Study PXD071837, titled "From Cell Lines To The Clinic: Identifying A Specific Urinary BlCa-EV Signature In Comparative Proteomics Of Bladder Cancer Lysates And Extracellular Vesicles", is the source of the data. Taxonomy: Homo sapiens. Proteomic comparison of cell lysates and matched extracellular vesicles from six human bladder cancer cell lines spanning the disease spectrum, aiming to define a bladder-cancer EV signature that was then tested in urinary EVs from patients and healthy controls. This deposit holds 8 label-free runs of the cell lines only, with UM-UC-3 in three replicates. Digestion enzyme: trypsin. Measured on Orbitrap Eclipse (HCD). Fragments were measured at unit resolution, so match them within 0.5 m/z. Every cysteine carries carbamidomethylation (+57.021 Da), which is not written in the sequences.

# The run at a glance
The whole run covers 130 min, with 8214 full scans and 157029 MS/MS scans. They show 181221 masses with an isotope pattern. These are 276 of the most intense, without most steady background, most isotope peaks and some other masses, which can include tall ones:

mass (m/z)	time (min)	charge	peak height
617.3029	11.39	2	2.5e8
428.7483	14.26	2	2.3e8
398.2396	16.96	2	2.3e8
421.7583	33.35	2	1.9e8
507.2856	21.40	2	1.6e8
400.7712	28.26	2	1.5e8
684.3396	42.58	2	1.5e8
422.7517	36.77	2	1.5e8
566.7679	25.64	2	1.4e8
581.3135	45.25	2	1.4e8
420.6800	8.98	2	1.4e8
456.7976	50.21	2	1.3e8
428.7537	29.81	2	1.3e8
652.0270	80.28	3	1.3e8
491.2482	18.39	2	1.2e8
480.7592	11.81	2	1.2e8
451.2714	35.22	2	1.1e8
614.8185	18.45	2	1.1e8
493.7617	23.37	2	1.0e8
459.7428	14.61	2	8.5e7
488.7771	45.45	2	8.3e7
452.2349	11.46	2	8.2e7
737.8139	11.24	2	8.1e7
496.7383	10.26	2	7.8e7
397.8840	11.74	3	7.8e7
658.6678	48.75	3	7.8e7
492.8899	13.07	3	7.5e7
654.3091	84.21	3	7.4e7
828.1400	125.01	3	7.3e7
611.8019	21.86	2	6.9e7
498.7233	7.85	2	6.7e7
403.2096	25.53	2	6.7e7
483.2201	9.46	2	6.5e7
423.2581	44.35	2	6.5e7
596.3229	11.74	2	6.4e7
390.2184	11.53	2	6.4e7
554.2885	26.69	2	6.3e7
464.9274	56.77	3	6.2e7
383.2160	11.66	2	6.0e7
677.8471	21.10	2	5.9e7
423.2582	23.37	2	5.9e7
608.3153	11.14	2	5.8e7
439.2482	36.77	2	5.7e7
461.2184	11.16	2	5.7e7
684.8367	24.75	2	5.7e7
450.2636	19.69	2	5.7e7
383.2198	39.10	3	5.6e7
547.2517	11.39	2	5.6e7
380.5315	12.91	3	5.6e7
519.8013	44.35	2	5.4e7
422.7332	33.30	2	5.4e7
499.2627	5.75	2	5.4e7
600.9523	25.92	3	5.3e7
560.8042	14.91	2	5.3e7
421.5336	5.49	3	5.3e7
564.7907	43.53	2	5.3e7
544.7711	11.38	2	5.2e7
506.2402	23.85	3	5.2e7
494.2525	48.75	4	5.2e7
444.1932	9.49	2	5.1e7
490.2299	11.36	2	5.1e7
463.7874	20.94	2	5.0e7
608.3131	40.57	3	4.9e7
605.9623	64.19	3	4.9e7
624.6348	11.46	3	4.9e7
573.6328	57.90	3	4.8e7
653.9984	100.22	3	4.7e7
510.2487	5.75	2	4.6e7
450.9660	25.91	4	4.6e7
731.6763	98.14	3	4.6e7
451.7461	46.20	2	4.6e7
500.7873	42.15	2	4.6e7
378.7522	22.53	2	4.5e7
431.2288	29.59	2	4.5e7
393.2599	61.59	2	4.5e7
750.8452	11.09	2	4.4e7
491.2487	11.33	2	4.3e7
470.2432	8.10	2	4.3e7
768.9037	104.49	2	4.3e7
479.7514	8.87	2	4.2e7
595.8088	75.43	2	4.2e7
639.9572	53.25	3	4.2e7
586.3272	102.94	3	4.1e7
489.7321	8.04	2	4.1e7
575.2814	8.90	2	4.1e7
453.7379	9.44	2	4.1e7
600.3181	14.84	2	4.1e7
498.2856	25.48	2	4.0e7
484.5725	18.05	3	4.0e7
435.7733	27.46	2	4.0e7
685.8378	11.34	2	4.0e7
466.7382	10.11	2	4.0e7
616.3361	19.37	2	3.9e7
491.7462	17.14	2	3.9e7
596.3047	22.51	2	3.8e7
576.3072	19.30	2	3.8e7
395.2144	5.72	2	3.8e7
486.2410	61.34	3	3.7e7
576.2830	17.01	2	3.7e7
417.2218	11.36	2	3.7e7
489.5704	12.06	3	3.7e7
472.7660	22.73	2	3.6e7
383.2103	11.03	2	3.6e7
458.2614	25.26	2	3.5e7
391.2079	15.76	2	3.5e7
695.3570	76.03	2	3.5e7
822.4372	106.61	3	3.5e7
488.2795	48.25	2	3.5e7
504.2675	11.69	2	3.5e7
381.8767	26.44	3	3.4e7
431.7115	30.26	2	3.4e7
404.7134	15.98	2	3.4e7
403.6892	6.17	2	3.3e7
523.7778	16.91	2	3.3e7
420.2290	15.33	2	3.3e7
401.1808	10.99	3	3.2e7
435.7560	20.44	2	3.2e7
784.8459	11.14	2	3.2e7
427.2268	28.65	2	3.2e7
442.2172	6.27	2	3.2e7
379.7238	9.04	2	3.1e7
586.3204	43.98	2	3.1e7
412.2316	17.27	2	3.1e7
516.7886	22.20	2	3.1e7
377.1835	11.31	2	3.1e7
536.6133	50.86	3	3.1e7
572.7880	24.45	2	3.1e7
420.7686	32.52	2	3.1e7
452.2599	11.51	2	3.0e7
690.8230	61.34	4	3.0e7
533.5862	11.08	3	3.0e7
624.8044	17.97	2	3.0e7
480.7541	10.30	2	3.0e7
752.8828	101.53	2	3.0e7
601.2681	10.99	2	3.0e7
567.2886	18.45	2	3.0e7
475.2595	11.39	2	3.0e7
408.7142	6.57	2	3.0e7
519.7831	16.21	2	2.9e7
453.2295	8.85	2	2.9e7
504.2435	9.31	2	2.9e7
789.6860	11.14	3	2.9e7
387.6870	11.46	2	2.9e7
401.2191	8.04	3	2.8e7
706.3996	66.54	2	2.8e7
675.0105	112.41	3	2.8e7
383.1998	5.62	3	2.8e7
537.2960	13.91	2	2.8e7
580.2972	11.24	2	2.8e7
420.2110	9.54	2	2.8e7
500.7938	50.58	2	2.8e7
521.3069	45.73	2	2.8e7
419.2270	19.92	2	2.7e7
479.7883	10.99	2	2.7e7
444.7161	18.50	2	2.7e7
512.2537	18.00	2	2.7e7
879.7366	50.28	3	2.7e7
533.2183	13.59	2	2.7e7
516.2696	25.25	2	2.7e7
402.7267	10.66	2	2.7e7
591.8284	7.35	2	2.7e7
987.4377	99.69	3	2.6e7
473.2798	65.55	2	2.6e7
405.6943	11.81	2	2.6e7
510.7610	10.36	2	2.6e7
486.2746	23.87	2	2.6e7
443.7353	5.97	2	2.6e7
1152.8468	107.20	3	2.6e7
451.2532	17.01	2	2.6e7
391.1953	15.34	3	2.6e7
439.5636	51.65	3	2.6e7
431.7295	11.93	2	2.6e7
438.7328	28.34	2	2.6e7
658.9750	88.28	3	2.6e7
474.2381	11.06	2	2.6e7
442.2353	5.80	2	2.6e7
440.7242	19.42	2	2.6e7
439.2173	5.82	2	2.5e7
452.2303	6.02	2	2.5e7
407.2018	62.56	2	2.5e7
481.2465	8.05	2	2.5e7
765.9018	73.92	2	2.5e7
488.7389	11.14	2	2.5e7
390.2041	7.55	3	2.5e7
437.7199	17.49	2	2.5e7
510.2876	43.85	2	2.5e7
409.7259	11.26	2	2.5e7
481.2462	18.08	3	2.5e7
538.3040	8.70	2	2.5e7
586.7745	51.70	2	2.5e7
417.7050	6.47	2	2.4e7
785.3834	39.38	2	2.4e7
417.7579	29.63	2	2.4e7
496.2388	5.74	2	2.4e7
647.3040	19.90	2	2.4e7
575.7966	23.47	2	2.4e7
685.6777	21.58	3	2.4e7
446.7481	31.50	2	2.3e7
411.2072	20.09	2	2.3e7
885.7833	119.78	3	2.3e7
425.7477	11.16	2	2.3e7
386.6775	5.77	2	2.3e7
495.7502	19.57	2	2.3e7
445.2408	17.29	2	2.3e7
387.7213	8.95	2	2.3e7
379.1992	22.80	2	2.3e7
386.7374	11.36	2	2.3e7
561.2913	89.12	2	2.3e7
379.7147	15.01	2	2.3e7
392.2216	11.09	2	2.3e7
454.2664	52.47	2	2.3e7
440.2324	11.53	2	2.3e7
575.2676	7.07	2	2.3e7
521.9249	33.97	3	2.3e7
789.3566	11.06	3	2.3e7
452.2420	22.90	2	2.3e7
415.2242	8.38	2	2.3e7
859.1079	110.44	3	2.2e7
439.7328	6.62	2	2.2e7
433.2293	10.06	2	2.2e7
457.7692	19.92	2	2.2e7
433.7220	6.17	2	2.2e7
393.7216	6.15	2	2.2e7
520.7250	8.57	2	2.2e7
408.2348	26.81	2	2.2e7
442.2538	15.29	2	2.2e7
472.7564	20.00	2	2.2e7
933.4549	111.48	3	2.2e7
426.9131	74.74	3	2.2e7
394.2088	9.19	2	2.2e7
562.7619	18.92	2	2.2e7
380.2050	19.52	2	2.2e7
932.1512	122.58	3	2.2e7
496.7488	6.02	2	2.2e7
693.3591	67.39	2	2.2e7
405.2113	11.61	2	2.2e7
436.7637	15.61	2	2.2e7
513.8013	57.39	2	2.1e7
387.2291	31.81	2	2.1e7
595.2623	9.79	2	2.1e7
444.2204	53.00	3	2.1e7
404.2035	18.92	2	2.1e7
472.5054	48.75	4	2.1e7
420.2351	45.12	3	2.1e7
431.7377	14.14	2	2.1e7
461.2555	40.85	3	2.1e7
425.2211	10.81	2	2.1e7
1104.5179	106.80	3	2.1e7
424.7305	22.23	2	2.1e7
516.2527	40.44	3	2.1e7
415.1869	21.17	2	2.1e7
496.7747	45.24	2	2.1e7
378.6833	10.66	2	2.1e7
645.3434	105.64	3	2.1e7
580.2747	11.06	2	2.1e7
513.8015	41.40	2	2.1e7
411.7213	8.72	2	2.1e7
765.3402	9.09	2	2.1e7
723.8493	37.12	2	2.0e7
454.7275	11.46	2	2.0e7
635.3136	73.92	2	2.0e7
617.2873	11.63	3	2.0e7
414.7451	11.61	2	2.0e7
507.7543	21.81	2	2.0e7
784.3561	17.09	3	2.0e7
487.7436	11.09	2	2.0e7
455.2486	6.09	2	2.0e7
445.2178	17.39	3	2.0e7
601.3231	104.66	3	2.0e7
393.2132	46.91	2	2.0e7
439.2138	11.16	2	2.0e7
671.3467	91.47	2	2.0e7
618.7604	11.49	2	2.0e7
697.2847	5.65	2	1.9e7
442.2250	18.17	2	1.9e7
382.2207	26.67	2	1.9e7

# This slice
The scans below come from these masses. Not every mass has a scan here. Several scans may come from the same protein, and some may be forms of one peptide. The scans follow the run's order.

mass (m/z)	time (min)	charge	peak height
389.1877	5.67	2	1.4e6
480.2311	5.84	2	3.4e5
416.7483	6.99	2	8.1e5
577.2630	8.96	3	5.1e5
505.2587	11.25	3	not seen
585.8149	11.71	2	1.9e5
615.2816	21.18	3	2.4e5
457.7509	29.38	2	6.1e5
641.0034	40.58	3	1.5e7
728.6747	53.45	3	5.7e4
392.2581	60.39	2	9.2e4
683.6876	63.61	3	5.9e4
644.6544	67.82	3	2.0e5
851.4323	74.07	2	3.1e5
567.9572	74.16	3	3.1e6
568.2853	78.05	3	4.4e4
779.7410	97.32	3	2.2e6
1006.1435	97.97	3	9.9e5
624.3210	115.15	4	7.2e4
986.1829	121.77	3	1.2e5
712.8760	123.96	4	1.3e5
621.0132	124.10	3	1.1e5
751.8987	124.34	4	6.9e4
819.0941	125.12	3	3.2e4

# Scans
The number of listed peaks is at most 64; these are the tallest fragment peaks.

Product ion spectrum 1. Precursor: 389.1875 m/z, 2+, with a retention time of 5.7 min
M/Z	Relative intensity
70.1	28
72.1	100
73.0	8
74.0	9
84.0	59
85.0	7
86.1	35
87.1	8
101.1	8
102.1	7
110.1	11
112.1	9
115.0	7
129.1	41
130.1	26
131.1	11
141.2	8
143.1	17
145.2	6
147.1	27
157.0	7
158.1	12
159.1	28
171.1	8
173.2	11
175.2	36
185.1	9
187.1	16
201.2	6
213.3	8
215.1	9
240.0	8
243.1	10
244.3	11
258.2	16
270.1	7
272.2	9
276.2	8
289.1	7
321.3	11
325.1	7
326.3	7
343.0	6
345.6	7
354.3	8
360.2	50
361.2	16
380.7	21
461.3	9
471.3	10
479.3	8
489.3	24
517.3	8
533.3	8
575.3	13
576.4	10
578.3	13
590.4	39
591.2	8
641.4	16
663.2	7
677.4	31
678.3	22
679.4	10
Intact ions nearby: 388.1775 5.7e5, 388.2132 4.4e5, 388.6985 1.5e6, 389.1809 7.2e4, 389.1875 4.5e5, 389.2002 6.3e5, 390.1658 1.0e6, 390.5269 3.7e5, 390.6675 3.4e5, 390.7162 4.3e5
Candidate sequences:
- AAGMSGAGR (confidence 0.80)
Peak identities: y1 at 175.2; y4 at 360.2; y6 at 578.3; b2 at 143.1; y1-H2O at 157.0; y1-NH3 at 158.1; y4-NH3 at 343.0; a2 at 115.0; y2-NH3 or y5-H2O++ at 215.1; y4 isotope at 361.2

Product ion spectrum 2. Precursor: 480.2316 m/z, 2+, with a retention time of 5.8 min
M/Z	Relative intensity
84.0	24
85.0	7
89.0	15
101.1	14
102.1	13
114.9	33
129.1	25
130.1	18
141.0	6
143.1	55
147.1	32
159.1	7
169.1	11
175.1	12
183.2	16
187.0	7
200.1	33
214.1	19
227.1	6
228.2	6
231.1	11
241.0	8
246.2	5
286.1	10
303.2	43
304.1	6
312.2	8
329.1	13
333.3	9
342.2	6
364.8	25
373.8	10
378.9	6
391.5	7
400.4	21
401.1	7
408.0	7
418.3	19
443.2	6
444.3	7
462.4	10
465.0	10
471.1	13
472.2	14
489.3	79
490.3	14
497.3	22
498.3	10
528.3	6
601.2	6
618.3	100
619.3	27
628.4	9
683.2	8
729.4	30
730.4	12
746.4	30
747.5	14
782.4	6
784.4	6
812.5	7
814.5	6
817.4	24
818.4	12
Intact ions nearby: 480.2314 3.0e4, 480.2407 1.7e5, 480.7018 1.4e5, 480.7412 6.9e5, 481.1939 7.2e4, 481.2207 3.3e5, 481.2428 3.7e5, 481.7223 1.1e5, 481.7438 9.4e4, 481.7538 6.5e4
Candidate sequences:
- AAAQEADGAR (confidence 0.99)
Peak identities: y1 at 175.1; y2 at 246.2; y3 at 303.2; y4 at 418.3; y5 at 489.3; y6 at 618.3; y7 at 746.4; y7++ at 373.8; y8 at 817.4; b2 at 143.1; b3 at 214.1; b4 at 342.2; y3-NH3 at 286.1; y4-NH3 at 401.1; y6-NH3 at 601.2; a5 at 443.2; y5 isotope at 490.3; y6 isotope at 619.3; y7 isotope at 747.5; y8 isotope at 818.4

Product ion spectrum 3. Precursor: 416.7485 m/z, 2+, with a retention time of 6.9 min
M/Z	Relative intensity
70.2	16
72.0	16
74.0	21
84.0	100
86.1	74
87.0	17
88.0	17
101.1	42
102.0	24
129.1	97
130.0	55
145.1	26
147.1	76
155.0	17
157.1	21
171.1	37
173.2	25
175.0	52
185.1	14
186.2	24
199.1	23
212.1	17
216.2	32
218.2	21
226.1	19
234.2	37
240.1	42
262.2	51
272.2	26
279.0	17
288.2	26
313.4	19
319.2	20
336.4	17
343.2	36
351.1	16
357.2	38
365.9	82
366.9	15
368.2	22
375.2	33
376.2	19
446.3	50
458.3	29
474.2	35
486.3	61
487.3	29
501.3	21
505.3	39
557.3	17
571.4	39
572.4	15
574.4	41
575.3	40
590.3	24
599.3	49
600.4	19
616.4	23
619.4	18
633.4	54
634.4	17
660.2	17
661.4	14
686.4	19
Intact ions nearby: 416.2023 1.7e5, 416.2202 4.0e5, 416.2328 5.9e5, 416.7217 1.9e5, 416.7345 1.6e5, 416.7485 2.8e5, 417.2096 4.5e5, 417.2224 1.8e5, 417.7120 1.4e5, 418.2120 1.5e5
Candidate sequences:
- SSSIAVLR (confidence 0.75)
- RETVISK (confidence 0.10)
More than one peptide fits the precursor and some of the fragments.
Peak identities for the first candidate: y2 at 288.2; y4 at 458.3; y5 at 571.4; b3 at 262.2; b4 at 375.2; b5 at 446.3; a2 at 147.1; a3 at 234.2; b2-H2O or y1-H2O at 157.1; y1 or b2 at 175.0; imm V at 72.0; imm L/I at 86.1; y5 isotope at 572.4

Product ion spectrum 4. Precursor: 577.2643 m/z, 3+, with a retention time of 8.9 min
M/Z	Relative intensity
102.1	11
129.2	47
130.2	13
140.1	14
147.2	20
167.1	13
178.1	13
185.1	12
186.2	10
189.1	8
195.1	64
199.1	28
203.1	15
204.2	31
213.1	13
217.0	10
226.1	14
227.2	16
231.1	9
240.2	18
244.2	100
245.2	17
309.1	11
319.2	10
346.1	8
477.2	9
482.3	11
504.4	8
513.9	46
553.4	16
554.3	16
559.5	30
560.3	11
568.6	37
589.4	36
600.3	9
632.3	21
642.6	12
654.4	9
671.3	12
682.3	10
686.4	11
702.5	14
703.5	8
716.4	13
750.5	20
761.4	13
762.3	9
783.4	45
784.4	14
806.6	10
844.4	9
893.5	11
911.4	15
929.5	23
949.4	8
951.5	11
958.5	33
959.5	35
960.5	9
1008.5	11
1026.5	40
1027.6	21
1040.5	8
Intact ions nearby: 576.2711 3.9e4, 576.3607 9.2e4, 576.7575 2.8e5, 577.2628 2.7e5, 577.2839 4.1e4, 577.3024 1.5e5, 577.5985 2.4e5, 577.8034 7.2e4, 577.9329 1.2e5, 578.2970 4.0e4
Candidate sequences:
- ETSEEKPPAEGSEDPK (confidence 0.99)
Peak identities: y1 at 147.2; y2 at 244.2; y6 at 632.3; y7 at 761.4; y9 at 929.5; y10 at 1026.5; y10++ at 513.9; y12++ at 642.6; y14++ at 750.5; b2 at 231.1; y1-H2O at 129.2; y2-NH3 at 227.2; b2-H2O at 213.1; b9-H2O at 951.5; a1 at 102.1; a2 at 203.1; b13++ or b6-H2O at 686.4; b7-H2O or b15-H2O++ at 783.4; y10 isotope at 1027.6

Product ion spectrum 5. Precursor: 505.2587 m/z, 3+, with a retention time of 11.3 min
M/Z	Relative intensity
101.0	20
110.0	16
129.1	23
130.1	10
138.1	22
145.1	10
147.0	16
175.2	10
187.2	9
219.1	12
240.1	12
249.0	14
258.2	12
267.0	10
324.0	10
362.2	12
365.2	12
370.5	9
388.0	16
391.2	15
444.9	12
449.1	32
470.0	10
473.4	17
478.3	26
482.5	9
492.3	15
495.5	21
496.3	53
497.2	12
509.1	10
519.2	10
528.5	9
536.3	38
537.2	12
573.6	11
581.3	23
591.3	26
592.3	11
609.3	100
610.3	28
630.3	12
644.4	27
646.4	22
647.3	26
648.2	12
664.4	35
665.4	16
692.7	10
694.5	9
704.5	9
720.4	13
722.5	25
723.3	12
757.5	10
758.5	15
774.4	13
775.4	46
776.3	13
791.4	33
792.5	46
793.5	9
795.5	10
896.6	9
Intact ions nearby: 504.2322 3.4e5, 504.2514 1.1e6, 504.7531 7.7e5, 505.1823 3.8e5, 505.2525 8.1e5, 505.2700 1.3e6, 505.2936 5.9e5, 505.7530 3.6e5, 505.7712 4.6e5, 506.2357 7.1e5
Candidate sequences:
- EHTQLLQQSSSQK (confidence 0.98)
Peak identities: y1 at 147.0; y3 at 362.2; y4 at 449.1; y5 at 536.3; y6 at 664.4; y7 at 792.5; b4 at 496.3; b5 at 609.3; b6 at 722.5; y2-NH3 at 258.2; y7-NH3 at 775.4; b4-H2O at 478.3; b5-H2O at 591.3; imm H at 110.0; b4 isotope at 497.2; y5 isotope at 537.2; b5 isotope at 610.3; y6 isotope at 665.4; b6 isotope at 723.3; y7-NH3 isotope at 776.3; y7 isotope at 793.5

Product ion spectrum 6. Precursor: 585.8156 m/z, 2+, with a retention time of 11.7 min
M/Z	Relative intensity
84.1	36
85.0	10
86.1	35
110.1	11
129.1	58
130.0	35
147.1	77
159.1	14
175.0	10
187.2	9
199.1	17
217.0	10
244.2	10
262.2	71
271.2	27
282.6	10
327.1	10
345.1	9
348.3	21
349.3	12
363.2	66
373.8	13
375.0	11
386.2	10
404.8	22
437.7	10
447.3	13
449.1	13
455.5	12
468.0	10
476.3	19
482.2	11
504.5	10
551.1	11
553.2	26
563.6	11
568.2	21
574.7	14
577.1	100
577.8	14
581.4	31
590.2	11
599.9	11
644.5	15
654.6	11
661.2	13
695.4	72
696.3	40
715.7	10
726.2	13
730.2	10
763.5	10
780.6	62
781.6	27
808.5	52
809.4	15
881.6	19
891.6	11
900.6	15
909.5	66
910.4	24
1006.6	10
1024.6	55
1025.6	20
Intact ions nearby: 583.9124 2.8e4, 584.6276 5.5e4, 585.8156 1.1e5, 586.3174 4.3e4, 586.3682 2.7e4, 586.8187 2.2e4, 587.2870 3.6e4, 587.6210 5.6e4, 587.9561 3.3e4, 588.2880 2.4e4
Candidate sequences:
- RNPNVNLTDK (confidence 0.99)
Peak identities: y1 at 147.1; y2 at 262.2; y3 at 363.2; y4 at 476.3; y5 at 590.2; y8 at 900.6; b2 at 271.2; b4 at 482.2; b5 at 581.4; b6 at 695.4; b7 at 808.5; b8 at 909.5; b9 at 1024.6; y2-H2O at 244.2; b8-H2O at 891.6; b9-H2O at 1006.6; a1 or y1-H2O at 129.1; parent-H2O++ at 577.1; imm L/I at 86.1; b6 isotope at 696.3; b7 isotope at 809.4; b8 isotope at 910.4; b9 isotope at 1025.6

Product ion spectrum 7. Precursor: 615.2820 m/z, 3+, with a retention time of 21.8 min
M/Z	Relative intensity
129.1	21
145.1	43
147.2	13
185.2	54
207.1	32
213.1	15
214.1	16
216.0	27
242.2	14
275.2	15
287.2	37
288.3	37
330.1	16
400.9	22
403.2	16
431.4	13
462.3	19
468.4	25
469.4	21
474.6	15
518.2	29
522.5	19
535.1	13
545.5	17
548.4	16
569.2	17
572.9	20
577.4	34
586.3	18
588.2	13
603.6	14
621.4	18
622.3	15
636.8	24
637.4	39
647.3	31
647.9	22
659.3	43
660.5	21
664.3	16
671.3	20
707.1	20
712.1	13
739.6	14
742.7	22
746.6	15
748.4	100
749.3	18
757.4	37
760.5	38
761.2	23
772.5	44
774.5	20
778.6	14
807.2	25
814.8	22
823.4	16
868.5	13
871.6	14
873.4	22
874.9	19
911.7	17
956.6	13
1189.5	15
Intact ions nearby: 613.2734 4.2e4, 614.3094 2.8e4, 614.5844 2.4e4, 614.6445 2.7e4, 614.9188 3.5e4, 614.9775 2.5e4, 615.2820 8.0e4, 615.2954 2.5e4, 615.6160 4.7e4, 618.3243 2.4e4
Candidate sequences: unidentified

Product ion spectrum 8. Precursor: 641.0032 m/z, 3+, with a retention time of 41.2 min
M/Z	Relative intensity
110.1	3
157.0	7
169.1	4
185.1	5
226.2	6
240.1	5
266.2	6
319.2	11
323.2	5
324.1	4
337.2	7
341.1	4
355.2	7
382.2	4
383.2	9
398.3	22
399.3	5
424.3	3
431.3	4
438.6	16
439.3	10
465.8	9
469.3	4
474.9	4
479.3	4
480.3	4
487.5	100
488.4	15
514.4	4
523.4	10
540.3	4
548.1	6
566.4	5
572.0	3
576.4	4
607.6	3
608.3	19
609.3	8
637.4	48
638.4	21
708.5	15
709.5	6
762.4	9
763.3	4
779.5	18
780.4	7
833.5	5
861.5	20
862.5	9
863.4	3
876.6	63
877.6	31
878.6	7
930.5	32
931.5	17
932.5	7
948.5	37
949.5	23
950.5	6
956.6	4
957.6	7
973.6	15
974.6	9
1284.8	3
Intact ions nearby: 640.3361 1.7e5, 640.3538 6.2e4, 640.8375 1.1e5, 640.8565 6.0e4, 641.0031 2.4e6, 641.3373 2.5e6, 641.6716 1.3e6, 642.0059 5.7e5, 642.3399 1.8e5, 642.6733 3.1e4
Candidate sequences:
- GSTHPQPGVSPPAAPAAPGPK (confidence 0.98)
Peak identities: y4 at 398.3; y5 at 469.3; y6 at 540.3; y7 at 637.4; y7++ at 319.2; y8 at 708.5; y9 at 779.5; y10 at 876.6; y10++ at 438.6; y11 at 973.6; y11++ at 487.5; b4 at 383.2; b5 at 480.3; b6 at 608.3; b8 at 762.4; b9 at 861.5; b9++ at 431.3; b10 at 948.5; b10++ at 474.9; b11++ at 523.4; b14 at 1284.8; y2-H2O at 226.2; b10-H2O at 930.5; b10-H2O++ at 465.8; b11-H2O++ at 514.4; a9 at 833.5; imm H at 110.1; y4 isotope at 399.3; b6 isotope at 609.3; y7 isotope at 638.4; y8 isotope at 709.5; b8 isotope at 763.3; y9 isotope at 780.4; b9 isotope at 862.5; y10 isotope at 877.6; b10-H2O isotope at 931.5; b10 isotope at 949.5; y11 isotope at 974.6

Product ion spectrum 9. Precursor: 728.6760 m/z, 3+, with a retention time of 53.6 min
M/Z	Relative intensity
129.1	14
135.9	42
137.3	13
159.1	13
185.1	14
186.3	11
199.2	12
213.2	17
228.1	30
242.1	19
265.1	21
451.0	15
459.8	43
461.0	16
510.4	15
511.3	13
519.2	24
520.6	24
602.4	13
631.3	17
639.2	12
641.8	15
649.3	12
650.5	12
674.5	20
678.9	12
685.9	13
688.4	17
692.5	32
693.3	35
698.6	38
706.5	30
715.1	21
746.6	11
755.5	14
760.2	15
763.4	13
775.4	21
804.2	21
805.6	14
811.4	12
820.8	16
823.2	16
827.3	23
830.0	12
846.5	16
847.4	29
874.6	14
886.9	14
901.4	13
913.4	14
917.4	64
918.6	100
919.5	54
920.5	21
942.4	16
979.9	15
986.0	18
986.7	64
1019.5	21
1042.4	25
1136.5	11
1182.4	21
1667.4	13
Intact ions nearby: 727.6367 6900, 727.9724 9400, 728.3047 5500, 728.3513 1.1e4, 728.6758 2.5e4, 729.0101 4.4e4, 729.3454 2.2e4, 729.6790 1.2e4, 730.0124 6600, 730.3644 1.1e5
Candidate sequences:
- ILQEYQVQYTPQGDSDN[Deamidated]GK (confidence 0.85)
Peak identities: y7 at 693.3; y9 at 918.6; y9++ at 459.8; y10 at 1019.5; y10++ at 510.4; y11 at 1182.4; y17++ at 979.9; b6 at 775.4; b7 at 874.6; b12++ at 746.6; y1-H2O at 129.1; y9-NH3 at 901.4; a2 at 199.2; a7 at 846.5; imm Y at 135.9; y9 isotope at 919.5

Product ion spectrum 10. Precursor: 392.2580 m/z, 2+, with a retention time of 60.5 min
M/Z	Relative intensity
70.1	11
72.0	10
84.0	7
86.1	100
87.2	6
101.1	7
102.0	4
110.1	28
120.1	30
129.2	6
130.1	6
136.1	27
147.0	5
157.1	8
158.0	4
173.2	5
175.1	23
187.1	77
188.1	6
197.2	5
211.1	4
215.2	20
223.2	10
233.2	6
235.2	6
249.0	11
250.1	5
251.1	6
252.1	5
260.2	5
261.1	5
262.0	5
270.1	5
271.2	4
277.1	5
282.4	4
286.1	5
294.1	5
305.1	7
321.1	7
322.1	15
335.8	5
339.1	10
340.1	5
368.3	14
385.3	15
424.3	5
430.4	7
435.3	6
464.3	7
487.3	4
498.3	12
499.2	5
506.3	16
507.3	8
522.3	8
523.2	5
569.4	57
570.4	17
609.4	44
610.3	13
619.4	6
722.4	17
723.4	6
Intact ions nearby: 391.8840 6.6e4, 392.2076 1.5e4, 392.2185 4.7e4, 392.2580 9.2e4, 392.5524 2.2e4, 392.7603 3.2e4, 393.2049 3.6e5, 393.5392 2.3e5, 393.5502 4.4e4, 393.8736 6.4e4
Candidate sequences:
- TLALPLR (confidence 0.95)
Peak identities: y1 at 175.1; y3 at 385.3; y4 at 498.3; y5 at 569.4; b2 at 215.2; b3 at 286.1; b6 at 609.4; y1-H2O at 157.1; y3-NH3 at 368.3; b2-H2O at 197.2; a2 at 187.1; imm P at 70.1; imm L/I at 86.1; y4 isotope at 499.2; y5 isotope at 570.4; b6 isotope at 610.3

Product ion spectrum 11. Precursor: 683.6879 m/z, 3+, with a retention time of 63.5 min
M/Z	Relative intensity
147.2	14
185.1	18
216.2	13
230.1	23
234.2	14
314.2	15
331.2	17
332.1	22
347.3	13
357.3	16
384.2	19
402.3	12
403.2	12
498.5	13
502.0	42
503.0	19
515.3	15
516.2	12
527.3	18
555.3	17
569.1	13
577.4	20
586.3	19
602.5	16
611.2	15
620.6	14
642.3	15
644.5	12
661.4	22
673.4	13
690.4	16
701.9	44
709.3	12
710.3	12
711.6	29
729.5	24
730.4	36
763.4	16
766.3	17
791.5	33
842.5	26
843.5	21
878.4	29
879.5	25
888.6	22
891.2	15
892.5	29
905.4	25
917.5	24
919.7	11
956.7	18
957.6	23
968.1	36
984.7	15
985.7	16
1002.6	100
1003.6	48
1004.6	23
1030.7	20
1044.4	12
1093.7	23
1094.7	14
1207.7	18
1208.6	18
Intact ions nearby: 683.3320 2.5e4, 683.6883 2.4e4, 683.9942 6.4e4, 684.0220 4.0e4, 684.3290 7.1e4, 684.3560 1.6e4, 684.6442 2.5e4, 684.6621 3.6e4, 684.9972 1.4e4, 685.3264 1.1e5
Candidate sequences:
- RTPSLSSLNSQDSSIEISK (confidence 0.99)
Peak identities: y1 at 147.2; y2 at 234.2; y3 at 347.3; y7 at 763.4; y8 at 878.4; y10 at 1093.7; y11 at 1207.7; b5 at 555.3; b6 at 642.3; b7 at 729.5; b8 at 842.5; b9 at 956.7; b11++ at 586.3; y2-H2O at 216.2; b11-H2O++ at 577.4; a2 at 230.1; y10 isotope at 1094.7

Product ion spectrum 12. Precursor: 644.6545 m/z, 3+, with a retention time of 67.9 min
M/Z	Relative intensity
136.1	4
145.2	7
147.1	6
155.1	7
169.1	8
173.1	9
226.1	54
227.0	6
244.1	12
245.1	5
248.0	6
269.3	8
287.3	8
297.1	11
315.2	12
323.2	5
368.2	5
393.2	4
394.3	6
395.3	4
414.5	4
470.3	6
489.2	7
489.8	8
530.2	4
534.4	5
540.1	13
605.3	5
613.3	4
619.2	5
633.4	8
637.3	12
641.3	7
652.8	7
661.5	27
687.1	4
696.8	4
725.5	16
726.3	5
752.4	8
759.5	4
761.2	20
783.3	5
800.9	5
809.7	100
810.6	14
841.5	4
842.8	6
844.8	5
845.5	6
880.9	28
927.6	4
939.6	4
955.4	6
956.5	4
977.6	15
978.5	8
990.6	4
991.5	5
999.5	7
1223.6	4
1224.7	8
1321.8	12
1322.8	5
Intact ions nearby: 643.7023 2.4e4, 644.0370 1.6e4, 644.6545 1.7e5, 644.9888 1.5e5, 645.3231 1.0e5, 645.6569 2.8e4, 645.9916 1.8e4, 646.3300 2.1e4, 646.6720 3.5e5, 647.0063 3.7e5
Candidate sequences: none found

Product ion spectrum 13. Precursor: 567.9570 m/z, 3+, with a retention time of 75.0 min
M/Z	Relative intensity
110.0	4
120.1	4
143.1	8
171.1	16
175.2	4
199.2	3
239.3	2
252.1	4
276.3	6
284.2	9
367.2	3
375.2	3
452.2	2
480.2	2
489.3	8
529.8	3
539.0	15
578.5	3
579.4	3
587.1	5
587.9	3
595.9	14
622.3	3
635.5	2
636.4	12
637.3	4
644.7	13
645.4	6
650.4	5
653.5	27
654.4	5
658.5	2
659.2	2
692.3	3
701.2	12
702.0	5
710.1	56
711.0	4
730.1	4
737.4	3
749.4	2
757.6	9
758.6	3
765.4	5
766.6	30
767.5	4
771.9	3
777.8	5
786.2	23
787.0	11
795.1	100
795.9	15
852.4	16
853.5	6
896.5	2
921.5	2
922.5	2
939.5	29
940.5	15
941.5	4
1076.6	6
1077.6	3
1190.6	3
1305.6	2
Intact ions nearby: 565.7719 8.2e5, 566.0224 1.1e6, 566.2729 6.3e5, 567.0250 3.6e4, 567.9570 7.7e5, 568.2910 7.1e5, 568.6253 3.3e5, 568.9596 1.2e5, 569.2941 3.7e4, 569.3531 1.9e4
Candidate sequences:
- LGLLDNHSSEFNVTR (confidence 0.99)
Peak identities: y1 at 175.2; y2 at 276.3; y3 at 375.2; y4 at 489.3; y5 at 636.4; y6 at 765.4; y7 at 852.4; y8 at 939.5; y9 at 1076.6; y9++ at 539.0; y10 at 1190.6; y10++ at 595.9; y11 at 1305.6; y11++ at 653.5; y12++ at 710.1; y13++ at 766.6; y14++ at 795.1; b2 at 171.1; b3 at 284.2; y8-H2O at 921.5; y13-H2O++ at 757.6; y12-H2O++ or y12-NH3++ at 701.2; y14-H2O++ or y14-NH3++ at 786.2; imm H at 110.0; imm F at 120.1; y5 isotope at 637.3; y7 isotope at 853.5; y8 isotope at 940.5; y9 isotope at 1077.6

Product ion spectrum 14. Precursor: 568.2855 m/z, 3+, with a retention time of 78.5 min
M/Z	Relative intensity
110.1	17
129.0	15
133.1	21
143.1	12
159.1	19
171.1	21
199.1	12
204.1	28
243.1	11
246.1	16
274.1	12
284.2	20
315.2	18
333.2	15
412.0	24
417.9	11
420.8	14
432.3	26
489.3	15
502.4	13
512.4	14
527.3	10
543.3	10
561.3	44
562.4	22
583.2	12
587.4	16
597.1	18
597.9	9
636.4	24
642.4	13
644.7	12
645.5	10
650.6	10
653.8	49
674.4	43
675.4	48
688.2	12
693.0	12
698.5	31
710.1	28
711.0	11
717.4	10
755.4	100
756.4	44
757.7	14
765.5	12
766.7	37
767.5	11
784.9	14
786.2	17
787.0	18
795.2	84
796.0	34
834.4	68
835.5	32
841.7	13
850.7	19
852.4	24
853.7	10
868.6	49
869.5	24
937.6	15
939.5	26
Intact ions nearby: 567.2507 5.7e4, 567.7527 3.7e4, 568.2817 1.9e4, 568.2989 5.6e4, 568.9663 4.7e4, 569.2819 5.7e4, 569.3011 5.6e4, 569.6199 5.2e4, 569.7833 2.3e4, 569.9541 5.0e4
Against scan 13, this peptide measures about 0.99 Da heavier. Recurring here: scan 13's y4, y5, y6, y7, y8, y11++, y13++ and y14++.
Candidate sequences:
- LGLLDN[Deamidated]HSSEFNVTR (confidence 0.90)
Peak identities: y4 at 489.3; y5 at 636.4; y6 at 765.5; y7 at 852.4; y8 at 939.5; y11++ at 653.8; y13++ at 766.7; y14++ at 795.2; b2 at 171.1; b3 at 284.2; b5 at 512.4; a2 at 143.1; imm H at 110.1

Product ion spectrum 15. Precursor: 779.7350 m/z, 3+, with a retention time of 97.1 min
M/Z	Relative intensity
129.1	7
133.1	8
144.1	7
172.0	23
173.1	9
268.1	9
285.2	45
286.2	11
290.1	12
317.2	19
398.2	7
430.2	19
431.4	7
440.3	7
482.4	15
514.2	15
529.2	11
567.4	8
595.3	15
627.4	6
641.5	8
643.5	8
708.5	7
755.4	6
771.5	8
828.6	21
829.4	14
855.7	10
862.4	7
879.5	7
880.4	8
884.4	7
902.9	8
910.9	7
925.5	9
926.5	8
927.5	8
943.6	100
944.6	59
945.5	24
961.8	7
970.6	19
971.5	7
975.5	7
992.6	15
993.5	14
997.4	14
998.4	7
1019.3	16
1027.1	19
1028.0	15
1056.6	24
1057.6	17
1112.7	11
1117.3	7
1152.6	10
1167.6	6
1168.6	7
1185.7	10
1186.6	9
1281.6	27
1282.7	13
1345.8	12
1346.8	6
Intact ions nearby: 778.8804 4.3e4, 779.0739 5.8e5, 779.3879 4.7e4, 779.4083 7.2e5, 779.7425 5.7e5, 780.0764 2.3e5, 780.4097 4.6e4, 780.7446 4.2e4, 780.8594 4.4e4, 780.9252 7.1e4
Candidate sequences:
- NGLLTEHNICEIN[Deamidated]GQNVIGLK (confidence 0.95)
Peak identities: y3 at 317.2; y4 at 430.2; y6 at 643.5; y7 at 771.5; y8 at 828.6; y9 at 943.6; y10 at 1056.6; y11 at 1185.7; y12 at 1345.8; y15++ at 855.7; y17++ at 970.6; y18++ at 1027.1; b2 at 172.0; b3 at 285.2; b4 at 398.2; b8 at 879.5; b8++ at 440.3; b9 at 992.6; b10 at 1152.6; b11 at 1281.6; b13++ at 755.4; y1-H2O at 129.1; y9-H2O at 925.5; y11-H2O at 1167.6; y11-NH3 at 1168.6; y16-H2O++ at 910.9; b3-NH3 at 268.1; b5-NH3 at 482.4; b8-NH3 at 862.4; b9-NH3 at 975.5; a2 at 144.1; y5 or y10++ at 529.2; y4 isotope at 431.4; y8 isotope at 829.4; y9 isotope at 944.6; y10 isotope at 1057.6; y11 isotope at 1186.6; b11 isotope at 1282.7; y12 isotope at 1346.8

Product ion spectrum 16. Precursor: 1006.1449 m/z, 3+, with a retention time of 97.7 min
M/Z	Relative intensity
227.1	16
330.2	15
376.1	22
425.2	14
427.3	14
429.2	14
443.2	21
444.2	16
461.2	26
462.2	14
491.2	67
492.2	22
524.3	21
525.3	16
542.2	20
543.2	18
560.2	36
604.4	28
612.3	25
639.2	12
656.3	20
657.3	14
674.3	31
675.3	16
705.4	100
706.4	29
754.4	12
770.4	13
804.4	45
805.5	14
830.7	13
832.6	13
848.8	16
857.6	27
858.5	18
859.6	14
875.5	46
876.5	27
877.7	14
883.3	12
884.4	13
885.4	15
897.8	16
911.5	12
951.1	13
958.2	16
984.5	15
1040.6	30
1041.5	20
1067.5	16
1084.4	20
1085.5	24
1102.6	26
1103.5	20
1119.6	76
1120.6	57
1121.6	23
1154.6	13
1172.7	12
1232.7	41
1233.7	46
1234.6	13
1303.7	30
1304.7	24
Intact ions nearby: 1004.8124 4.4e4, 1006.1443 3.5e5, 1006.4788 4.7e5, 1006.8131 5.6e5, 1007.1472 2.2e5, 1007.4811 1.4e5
Candidate sequences:
- ETTEVNPETTPEVTNAALDEAVTIDNDK (confidence 0.90)
Peak identities: y3 at 376.1; y4 at 491.2; y5 at 604.4; y6 at 705.4; y7 at 804.4; y8 at 875.5; y10 at 1119.6; y11 at 1232.7; y12 at 1303.7; y18++ at 958.2; b4 at 461.2; b5 at 560.2; b6 at 674.3; b10 at 1102.6; b16++ at 857.6; b4-H2O at 443.2; b6-H2O at 656.3; b7-NH3 at 754.4; b9-NH3 at 984.5; b10-H2O at 1084.4; b10-NH3 at 1085.5; y4 isotope at 492.2; b6 isotope at 675.3; y6 isotope at 706.4; y7 isotope at 805.5; y8 isotope at 876.5; b10 isotope at 1103.5; y10 isotope at 1120.6; y12 isotope at 1304.7

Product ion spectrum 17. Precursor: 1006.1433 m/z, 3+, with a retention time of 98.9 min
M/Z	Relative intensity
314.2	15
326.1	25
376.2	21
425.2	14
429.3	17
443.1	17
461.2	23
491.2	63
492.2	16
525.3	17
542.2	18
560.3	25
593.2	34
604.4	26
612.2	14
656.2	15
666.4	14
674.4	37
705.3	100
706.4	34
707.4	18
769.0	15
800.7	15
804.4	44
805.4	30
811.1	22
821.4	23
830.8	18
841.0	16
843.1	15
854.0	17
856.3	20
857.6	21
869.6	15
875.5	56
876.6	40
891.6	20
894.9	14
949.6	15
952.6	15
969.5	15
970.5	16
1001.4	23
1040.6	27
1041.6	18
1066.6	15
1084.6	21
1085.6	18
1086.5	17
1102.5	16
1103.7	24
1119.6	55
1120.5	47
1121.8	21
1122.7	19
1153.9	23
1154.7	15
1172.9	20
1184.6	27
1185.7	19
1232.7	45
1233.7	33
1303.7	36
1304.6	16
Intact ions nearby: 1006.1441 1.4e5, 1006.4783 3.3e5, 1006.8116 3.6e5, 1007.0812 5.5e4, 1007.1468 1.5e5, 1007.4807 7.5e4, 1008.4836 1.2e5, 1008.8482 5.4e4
The same precursor as scan 16. Shared peaks include that scan's y4, y5, y6, y7, y8, y10, y11 and y12.
Candidate sequences:
- ETTEVNPETTPEVTNAALDEAVTIDNDK (confidence 0.99)
Peak identities: y3 at 376.2; y4 at 491.2; y5 at 604.4; y6 at 705.3; y7 at 804.4; y8 at 875.5; y10 at 1119.6; y11 at 1232.7; y12 at 1303.7; b4 at 461.2; b5 at 560.3; b6 at 674.4; b9 at 1001.4; b10 at 1102.5; b3-H2O at 314.2; b5-H2O at 542.2; b10-H2O at 1084.6; b16++ or y8-H2O at 857.6; y4 isotope at 492.2; y6 isotope at 706.4; y8 isotope at 876.6; b10-H2O isotope at 1085.6; y10 isotope at 1120.5; y11 isotope at 1233.7; y12 isotope at 1304.6

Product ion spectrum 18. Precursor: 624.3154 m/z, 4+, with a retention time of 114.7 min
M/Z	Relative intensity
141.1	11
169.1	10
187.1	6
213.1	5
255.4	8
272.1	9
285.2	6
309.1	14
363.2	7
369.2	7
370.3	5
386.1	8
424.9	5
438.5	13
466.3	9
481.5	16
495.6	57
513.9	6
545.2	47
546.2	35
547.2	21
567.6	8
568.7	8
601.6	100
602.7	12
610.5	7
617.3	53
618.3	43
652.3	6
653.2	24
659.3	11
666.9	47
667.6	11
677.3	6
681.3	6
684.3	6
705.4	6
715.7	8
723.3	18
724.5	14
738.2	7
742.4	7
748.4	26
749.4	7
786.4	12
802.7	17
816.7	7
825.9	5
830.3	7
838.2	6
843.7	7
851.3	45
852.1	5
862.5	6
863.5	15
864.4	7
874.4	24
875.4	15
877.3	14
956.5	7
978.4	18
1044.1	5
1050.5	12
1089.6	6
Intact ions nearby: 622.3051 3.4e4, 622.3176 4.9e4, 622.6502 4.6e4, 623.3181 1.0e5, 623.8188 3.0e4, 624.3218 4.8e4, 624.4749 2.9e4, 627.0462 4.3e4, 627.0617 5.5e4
Candidate sequences:
- RLGIPDSHIVLMLADDMACNPR (confidence 0.99)
Peak identities: y2 at 272.1; y3 at 386.1; y5 at 617.3; y6 at 748.4; y7 at 863.5; y8 at 978.4; b6 at 652.3; b9++ at 495.6; b11++ at 601.6; b12++ at 666.9; b15++ at 816.7; b16++ at 874.4; y3-NH3 at 369.2; b13++ or y19+++ at 723.3; y6 isotope at 749.4; y7 isotope at 864.4

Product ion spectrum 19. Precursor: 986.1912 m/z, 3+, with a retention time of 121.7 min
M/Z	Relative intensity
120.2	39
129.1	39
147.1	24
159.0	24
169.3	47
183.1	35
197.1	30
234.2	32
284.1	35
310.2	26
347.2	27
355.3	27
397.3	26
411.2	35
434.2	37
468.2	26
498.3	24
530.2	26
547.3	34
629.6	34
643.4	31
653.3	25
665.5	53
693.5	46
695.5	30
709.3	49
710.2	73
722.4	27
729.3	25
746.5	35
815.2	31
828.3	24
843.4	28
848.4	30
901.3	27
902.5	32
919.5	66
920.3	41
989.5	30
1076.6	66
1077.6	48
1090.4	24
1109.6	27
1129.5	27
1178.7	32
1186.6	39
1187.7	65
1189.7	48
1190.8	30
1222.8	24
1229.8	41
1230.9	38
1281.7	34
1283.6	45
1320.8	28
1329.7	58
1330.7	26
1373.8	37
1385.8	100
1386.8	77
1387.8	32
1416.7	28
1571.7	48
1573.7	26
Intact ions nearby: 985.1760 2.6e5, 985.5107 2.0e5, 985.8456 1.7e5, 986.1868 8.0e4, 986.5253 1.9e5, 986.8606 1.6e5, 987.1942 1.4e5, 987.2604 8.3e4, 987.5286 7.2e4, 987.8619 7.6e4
Candidate sequences:
- KLTDENMSPLEALEPVLSSQNILSISK (confidence 0.99)
Peak identities: y1 at 147.1; y2 at 234.2; y3 at 347.2; y4 at 434.2; y5 at 547.3; y8 at 902.5; y9 at 989.5; y10 at 1076.6; y11 at 1189.7; y13 at 1385.8; y13++ at 693.5; b8 at 919.5; b10 at 1129.5; b12 at 1329.7; b12++ at 665.5; b13++ at 722.4; b14 at 1571.7; y1-H2O at 129.1; b8 isotope at 920.3; y10 isotope at 1077.6; y11 isotope at 1190.8; b12 isotope at 1330.7; y13 isotope at 1386.8

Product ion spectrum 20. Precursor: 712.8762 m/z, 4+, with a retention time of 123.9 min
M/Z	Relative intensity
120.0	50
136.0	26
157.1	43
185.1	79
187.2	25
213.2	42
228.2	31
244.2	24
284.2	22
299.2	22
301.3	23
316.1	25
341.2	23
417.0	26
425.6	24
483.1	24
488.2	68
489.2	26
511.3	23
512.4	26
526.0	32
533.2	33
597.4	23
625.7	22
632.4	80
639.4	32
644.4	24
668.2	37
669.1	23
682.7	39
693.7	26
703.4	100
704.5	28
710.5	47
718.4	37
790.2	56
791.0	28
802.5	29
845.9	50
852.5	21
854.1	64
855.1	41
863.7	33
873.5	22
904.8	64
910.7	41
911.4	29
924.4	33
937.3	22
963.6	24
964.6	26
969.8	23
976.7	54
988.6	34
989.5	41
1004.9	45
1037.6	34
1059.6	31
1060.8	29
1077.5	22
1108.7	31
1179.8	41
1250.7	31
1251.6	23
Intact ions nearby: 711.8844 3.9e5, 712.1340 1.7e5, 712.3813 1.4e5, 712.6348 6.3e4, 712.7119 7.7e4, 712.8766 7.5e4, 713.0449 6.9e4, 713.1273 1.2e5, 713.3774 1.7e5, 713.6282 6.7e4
Candidate sequences:
- IVQVAQAMSLTEDVLAAALADHLPEDK (confidence 0.99)
Peak identities: y4 at 488.2; y5++ at 301.3; y8 at 924.4; y9 at 1037.6; y10 at 1108.7; y11 at 1179.8; y12 at 1250.7; y13++ at 682.7; y16++ at 854.1; y17++ at 904.8; y19++ at 1004.9; b2 at 213.2; b3 at 341.2; b5 at 511.3; b6 at 639.4; b7 at 710.5; y2-H2O at 244.2; b9-NH3 at 911.4; a2 at 185.1; y4 isotope at 489.2; y12 isotope at 1251.6

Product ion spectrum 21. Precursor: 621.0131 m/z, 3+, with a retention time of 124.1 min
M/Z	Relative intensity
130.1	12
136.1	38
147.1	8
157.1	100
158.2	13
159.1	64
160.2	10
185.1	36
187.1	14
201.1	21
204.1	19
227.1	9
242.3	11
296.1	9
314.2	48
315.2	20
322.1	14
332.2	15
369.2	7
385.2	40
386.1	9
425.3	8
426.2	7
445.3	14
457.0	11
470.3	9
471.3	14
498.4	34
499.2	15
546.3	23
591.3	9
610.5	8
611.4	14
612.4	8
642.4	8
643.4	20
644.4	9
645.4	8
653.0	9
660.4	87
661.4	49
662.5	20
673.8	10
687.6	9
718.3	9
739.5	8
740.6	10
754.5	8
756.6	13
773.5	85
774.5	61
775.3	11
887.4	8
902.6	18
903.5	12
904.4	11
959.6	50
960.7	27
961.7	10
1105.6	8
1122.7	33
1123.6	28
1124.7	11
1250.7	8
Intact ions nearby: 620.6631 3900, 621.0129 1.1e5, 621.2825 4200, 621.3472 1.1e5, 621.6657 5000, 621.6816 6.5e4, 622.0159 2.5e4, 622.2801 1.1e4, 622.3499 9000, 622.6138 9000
Candidate sequences:
- AIEALLQYWINTLQGK (confidence 0.99)
Peak identities: y1 at 147.1; y2 at 204.1; y3 at 332.2; y4 at 445.3; y5 at 546.3; y6 at 660.4; y7 at 773.5; y8 at 959.6; y9 at 1122.7; y10 at 1250.7; b2 at 185.1; b3 at 314.2; b4 at 385.2; b5 at 498.4; b6 at 611.4; b8 at 902.6; y1-NH3 at 130.1; y2-NH3 at 187.1; y6-H2O at 642.4; y6-NH3 at 643.4; y8-H2O++ at 471.3; y9-NH3 at 1105.6; b3-H2O at 296.1; a2 at 157.1; imm Y at 136.1; imm W at 159.1; b4 isotope at 386.1; b5 isotope at 499.2; y6-NH3 isotope at 644.4; y6 isotope at 661.4; b8 isotope at 903.5; y8 isotope at 960.7; y9 isotope at 1123.6

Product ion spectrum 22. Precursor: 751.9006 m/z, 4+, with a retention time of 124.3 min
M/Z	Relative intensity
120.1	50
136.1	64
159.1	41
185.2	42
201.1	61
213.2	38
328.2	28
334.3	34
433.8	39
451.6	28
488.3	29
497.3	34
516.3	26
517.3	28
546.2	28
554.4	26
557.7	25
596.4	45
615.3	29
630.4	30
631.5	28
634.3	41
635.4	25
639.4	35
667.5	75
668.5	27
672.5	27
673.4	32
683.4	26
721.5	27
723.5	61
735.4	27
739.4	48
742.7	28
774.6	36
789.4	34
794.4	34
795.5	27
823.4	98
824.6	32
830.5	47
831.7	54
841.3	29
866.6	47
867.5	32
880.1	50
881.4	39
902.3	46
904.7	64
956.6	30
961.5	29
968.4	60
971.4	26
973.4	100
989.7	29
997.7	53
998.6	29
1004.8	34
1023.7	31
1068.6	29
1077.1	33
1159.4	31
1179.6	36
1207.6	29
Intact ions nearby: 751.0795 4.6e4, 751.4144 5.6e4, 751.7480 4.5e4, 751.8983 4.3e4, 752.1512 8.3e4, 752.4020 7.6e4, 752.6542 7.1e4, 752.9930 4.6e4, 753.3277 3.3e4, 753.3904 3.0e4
Compared with scan 20, this peptide measures about 156.10 Da heavier. Recurring here: scan 20's y4, y11, y17++ and y19++. Shifted by that mass: scan 20's b3 to 497.3 (b4 here), b5 to 667.5 (b6 here), b7 to 866.6 (b8 here).
Candidate sequences:
- RIVQVAQAMSLTEDVLAAALADHLPEDK (confidence 0.99)
Peak identities: y4 at 488.3; y11 at 1179.6; y15++ at 789.4; y17++ at 904.7; y18++ at 961.5; y19++ at 1004.8; b3++ at 185.2; b4 at 497.3; b5 at 596.4; b6 at 667.5; b6++ at 334.3; b8 at 866.6; b8++ at 433.8; b9 at 997.7; b21++ at 1077.1; y6-NH3 at 721.5; b6 isotope at 668.5; b8 isotope at 867.5; b9 isotope at 998.6

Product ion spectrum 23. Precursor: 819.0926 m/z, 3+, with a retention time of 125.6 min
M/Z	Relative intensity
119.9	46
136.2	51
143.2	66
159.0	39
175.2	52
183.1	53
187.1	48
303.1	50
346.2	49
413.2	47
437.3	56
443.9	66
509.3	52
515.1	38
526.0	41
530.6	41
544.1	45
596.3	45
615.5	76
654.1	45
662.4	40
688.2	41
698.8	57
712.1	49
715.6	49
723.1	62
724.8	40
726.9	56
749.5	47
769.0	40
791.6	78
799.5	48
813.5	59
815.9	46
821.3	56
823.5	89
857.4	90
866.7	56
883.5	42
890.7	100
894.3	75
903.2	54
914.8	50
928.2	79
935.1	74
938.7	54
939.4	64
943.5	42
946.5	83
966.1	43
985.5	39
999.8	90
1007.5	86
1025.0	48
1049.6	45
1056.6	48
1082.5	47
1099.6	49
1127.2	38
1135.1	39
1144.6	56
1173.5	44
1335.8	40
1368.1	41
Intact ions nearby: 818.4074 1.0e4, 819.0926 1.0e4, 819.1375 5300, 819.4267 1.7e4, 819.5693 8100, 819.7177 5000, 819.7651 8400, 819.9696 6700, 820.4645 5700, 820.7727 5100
Candidate sequences: no reliable match

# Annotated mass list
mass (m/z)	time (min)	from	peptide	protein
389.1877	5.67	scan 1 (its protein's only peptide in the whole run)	AAGMSGAGR (uncertain)	HGSNAT, if the peptide is right (rests on one peptide)
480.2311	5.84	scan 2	AAAQEADGAR	CLPTM1
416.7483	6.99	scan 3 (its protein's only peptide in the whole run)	SSSIAVLR (uncertain)	ALX1, if the peptide is right (rests on one peptide)
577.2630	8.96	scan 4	ETSEEKPPAEGSEDPK	TEX2
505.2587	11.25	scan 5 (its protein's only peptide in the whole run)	EHTQLLQQSSSQK	LRSAM1 (rests on one peptide)
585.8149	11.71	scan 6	RNPNVNLTDK	KIDINS220
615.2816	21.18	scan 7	unassigned	-
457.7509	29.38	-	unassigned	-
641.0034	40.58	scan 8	GSTHPQPGVSPPAAPAAPGPK	GLS
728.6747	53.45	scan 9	ILQEYQVQYTPQGDSDN[Deamidated]GK	GLS
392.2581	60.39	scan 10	TLALPLR	MGARP
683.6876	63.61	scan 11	RTPSLSSLNSQDSSIEISK	KIDINS220
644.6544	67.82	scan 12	unassigned	-
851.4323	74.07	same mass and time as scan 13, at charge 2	LGLLDNHSSEFNVTR	LONP1
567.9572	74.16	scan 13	LGLLDNHSSEFNVTR	LONP1
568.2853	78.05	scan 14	LGLLDN[Deamidated]HSSEFNVTR	LONP1
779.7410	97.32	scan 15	NGLLTEHNICEIN[Deamidated]GQNVIGLK	SDCBP
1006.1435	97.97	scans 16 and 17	ETTEVNPETTPEVTNAALDEAVTIDNDK	MGARP
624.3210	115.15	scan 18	RLGIPDSHIVLMLADDMACNPR	PIGK
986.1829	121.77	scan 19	KLTDENMSPLEALEPVLSSQNILSISK	NBAS
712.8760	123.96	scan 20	IVQVAQAMSLTEDVLAAALADHLPEDK	PIGS
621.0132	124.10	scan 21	AIEALLQYWINTLQGK	MRS2
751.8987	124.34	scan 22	RIVQVAQAMSLTEDVLAAALADHLPEDK	PIGS
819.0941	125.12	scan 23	unassigned	-

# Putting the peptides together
- Scans 6 and 11: 2 peptides of Kinase D-interacting substrate of 220 kDa (KIDINS220, Q9ULH0). These scans cover residues 225-234 and 1356-1374 of its 1771 residues.
- Scans 8 and 9: 2 peptides of Glutaminase kidney isoform, mitochondrial (GLS, O94925). These scans cover residues 86-106 and 638-656 of its 669 residues.
- Scans 10, 16 and 17: 2 peptides of Protein MGARP (MGARP, Q8TDB4). These scans cover residues 10-16 and 167-194 of its 240 residues.
- Scans 20 and 22: 2 peptides of GPI-anchor transamidase component PIGS (PIGS, Q96S52). These scans cover residues 185-212 of its 555 residues.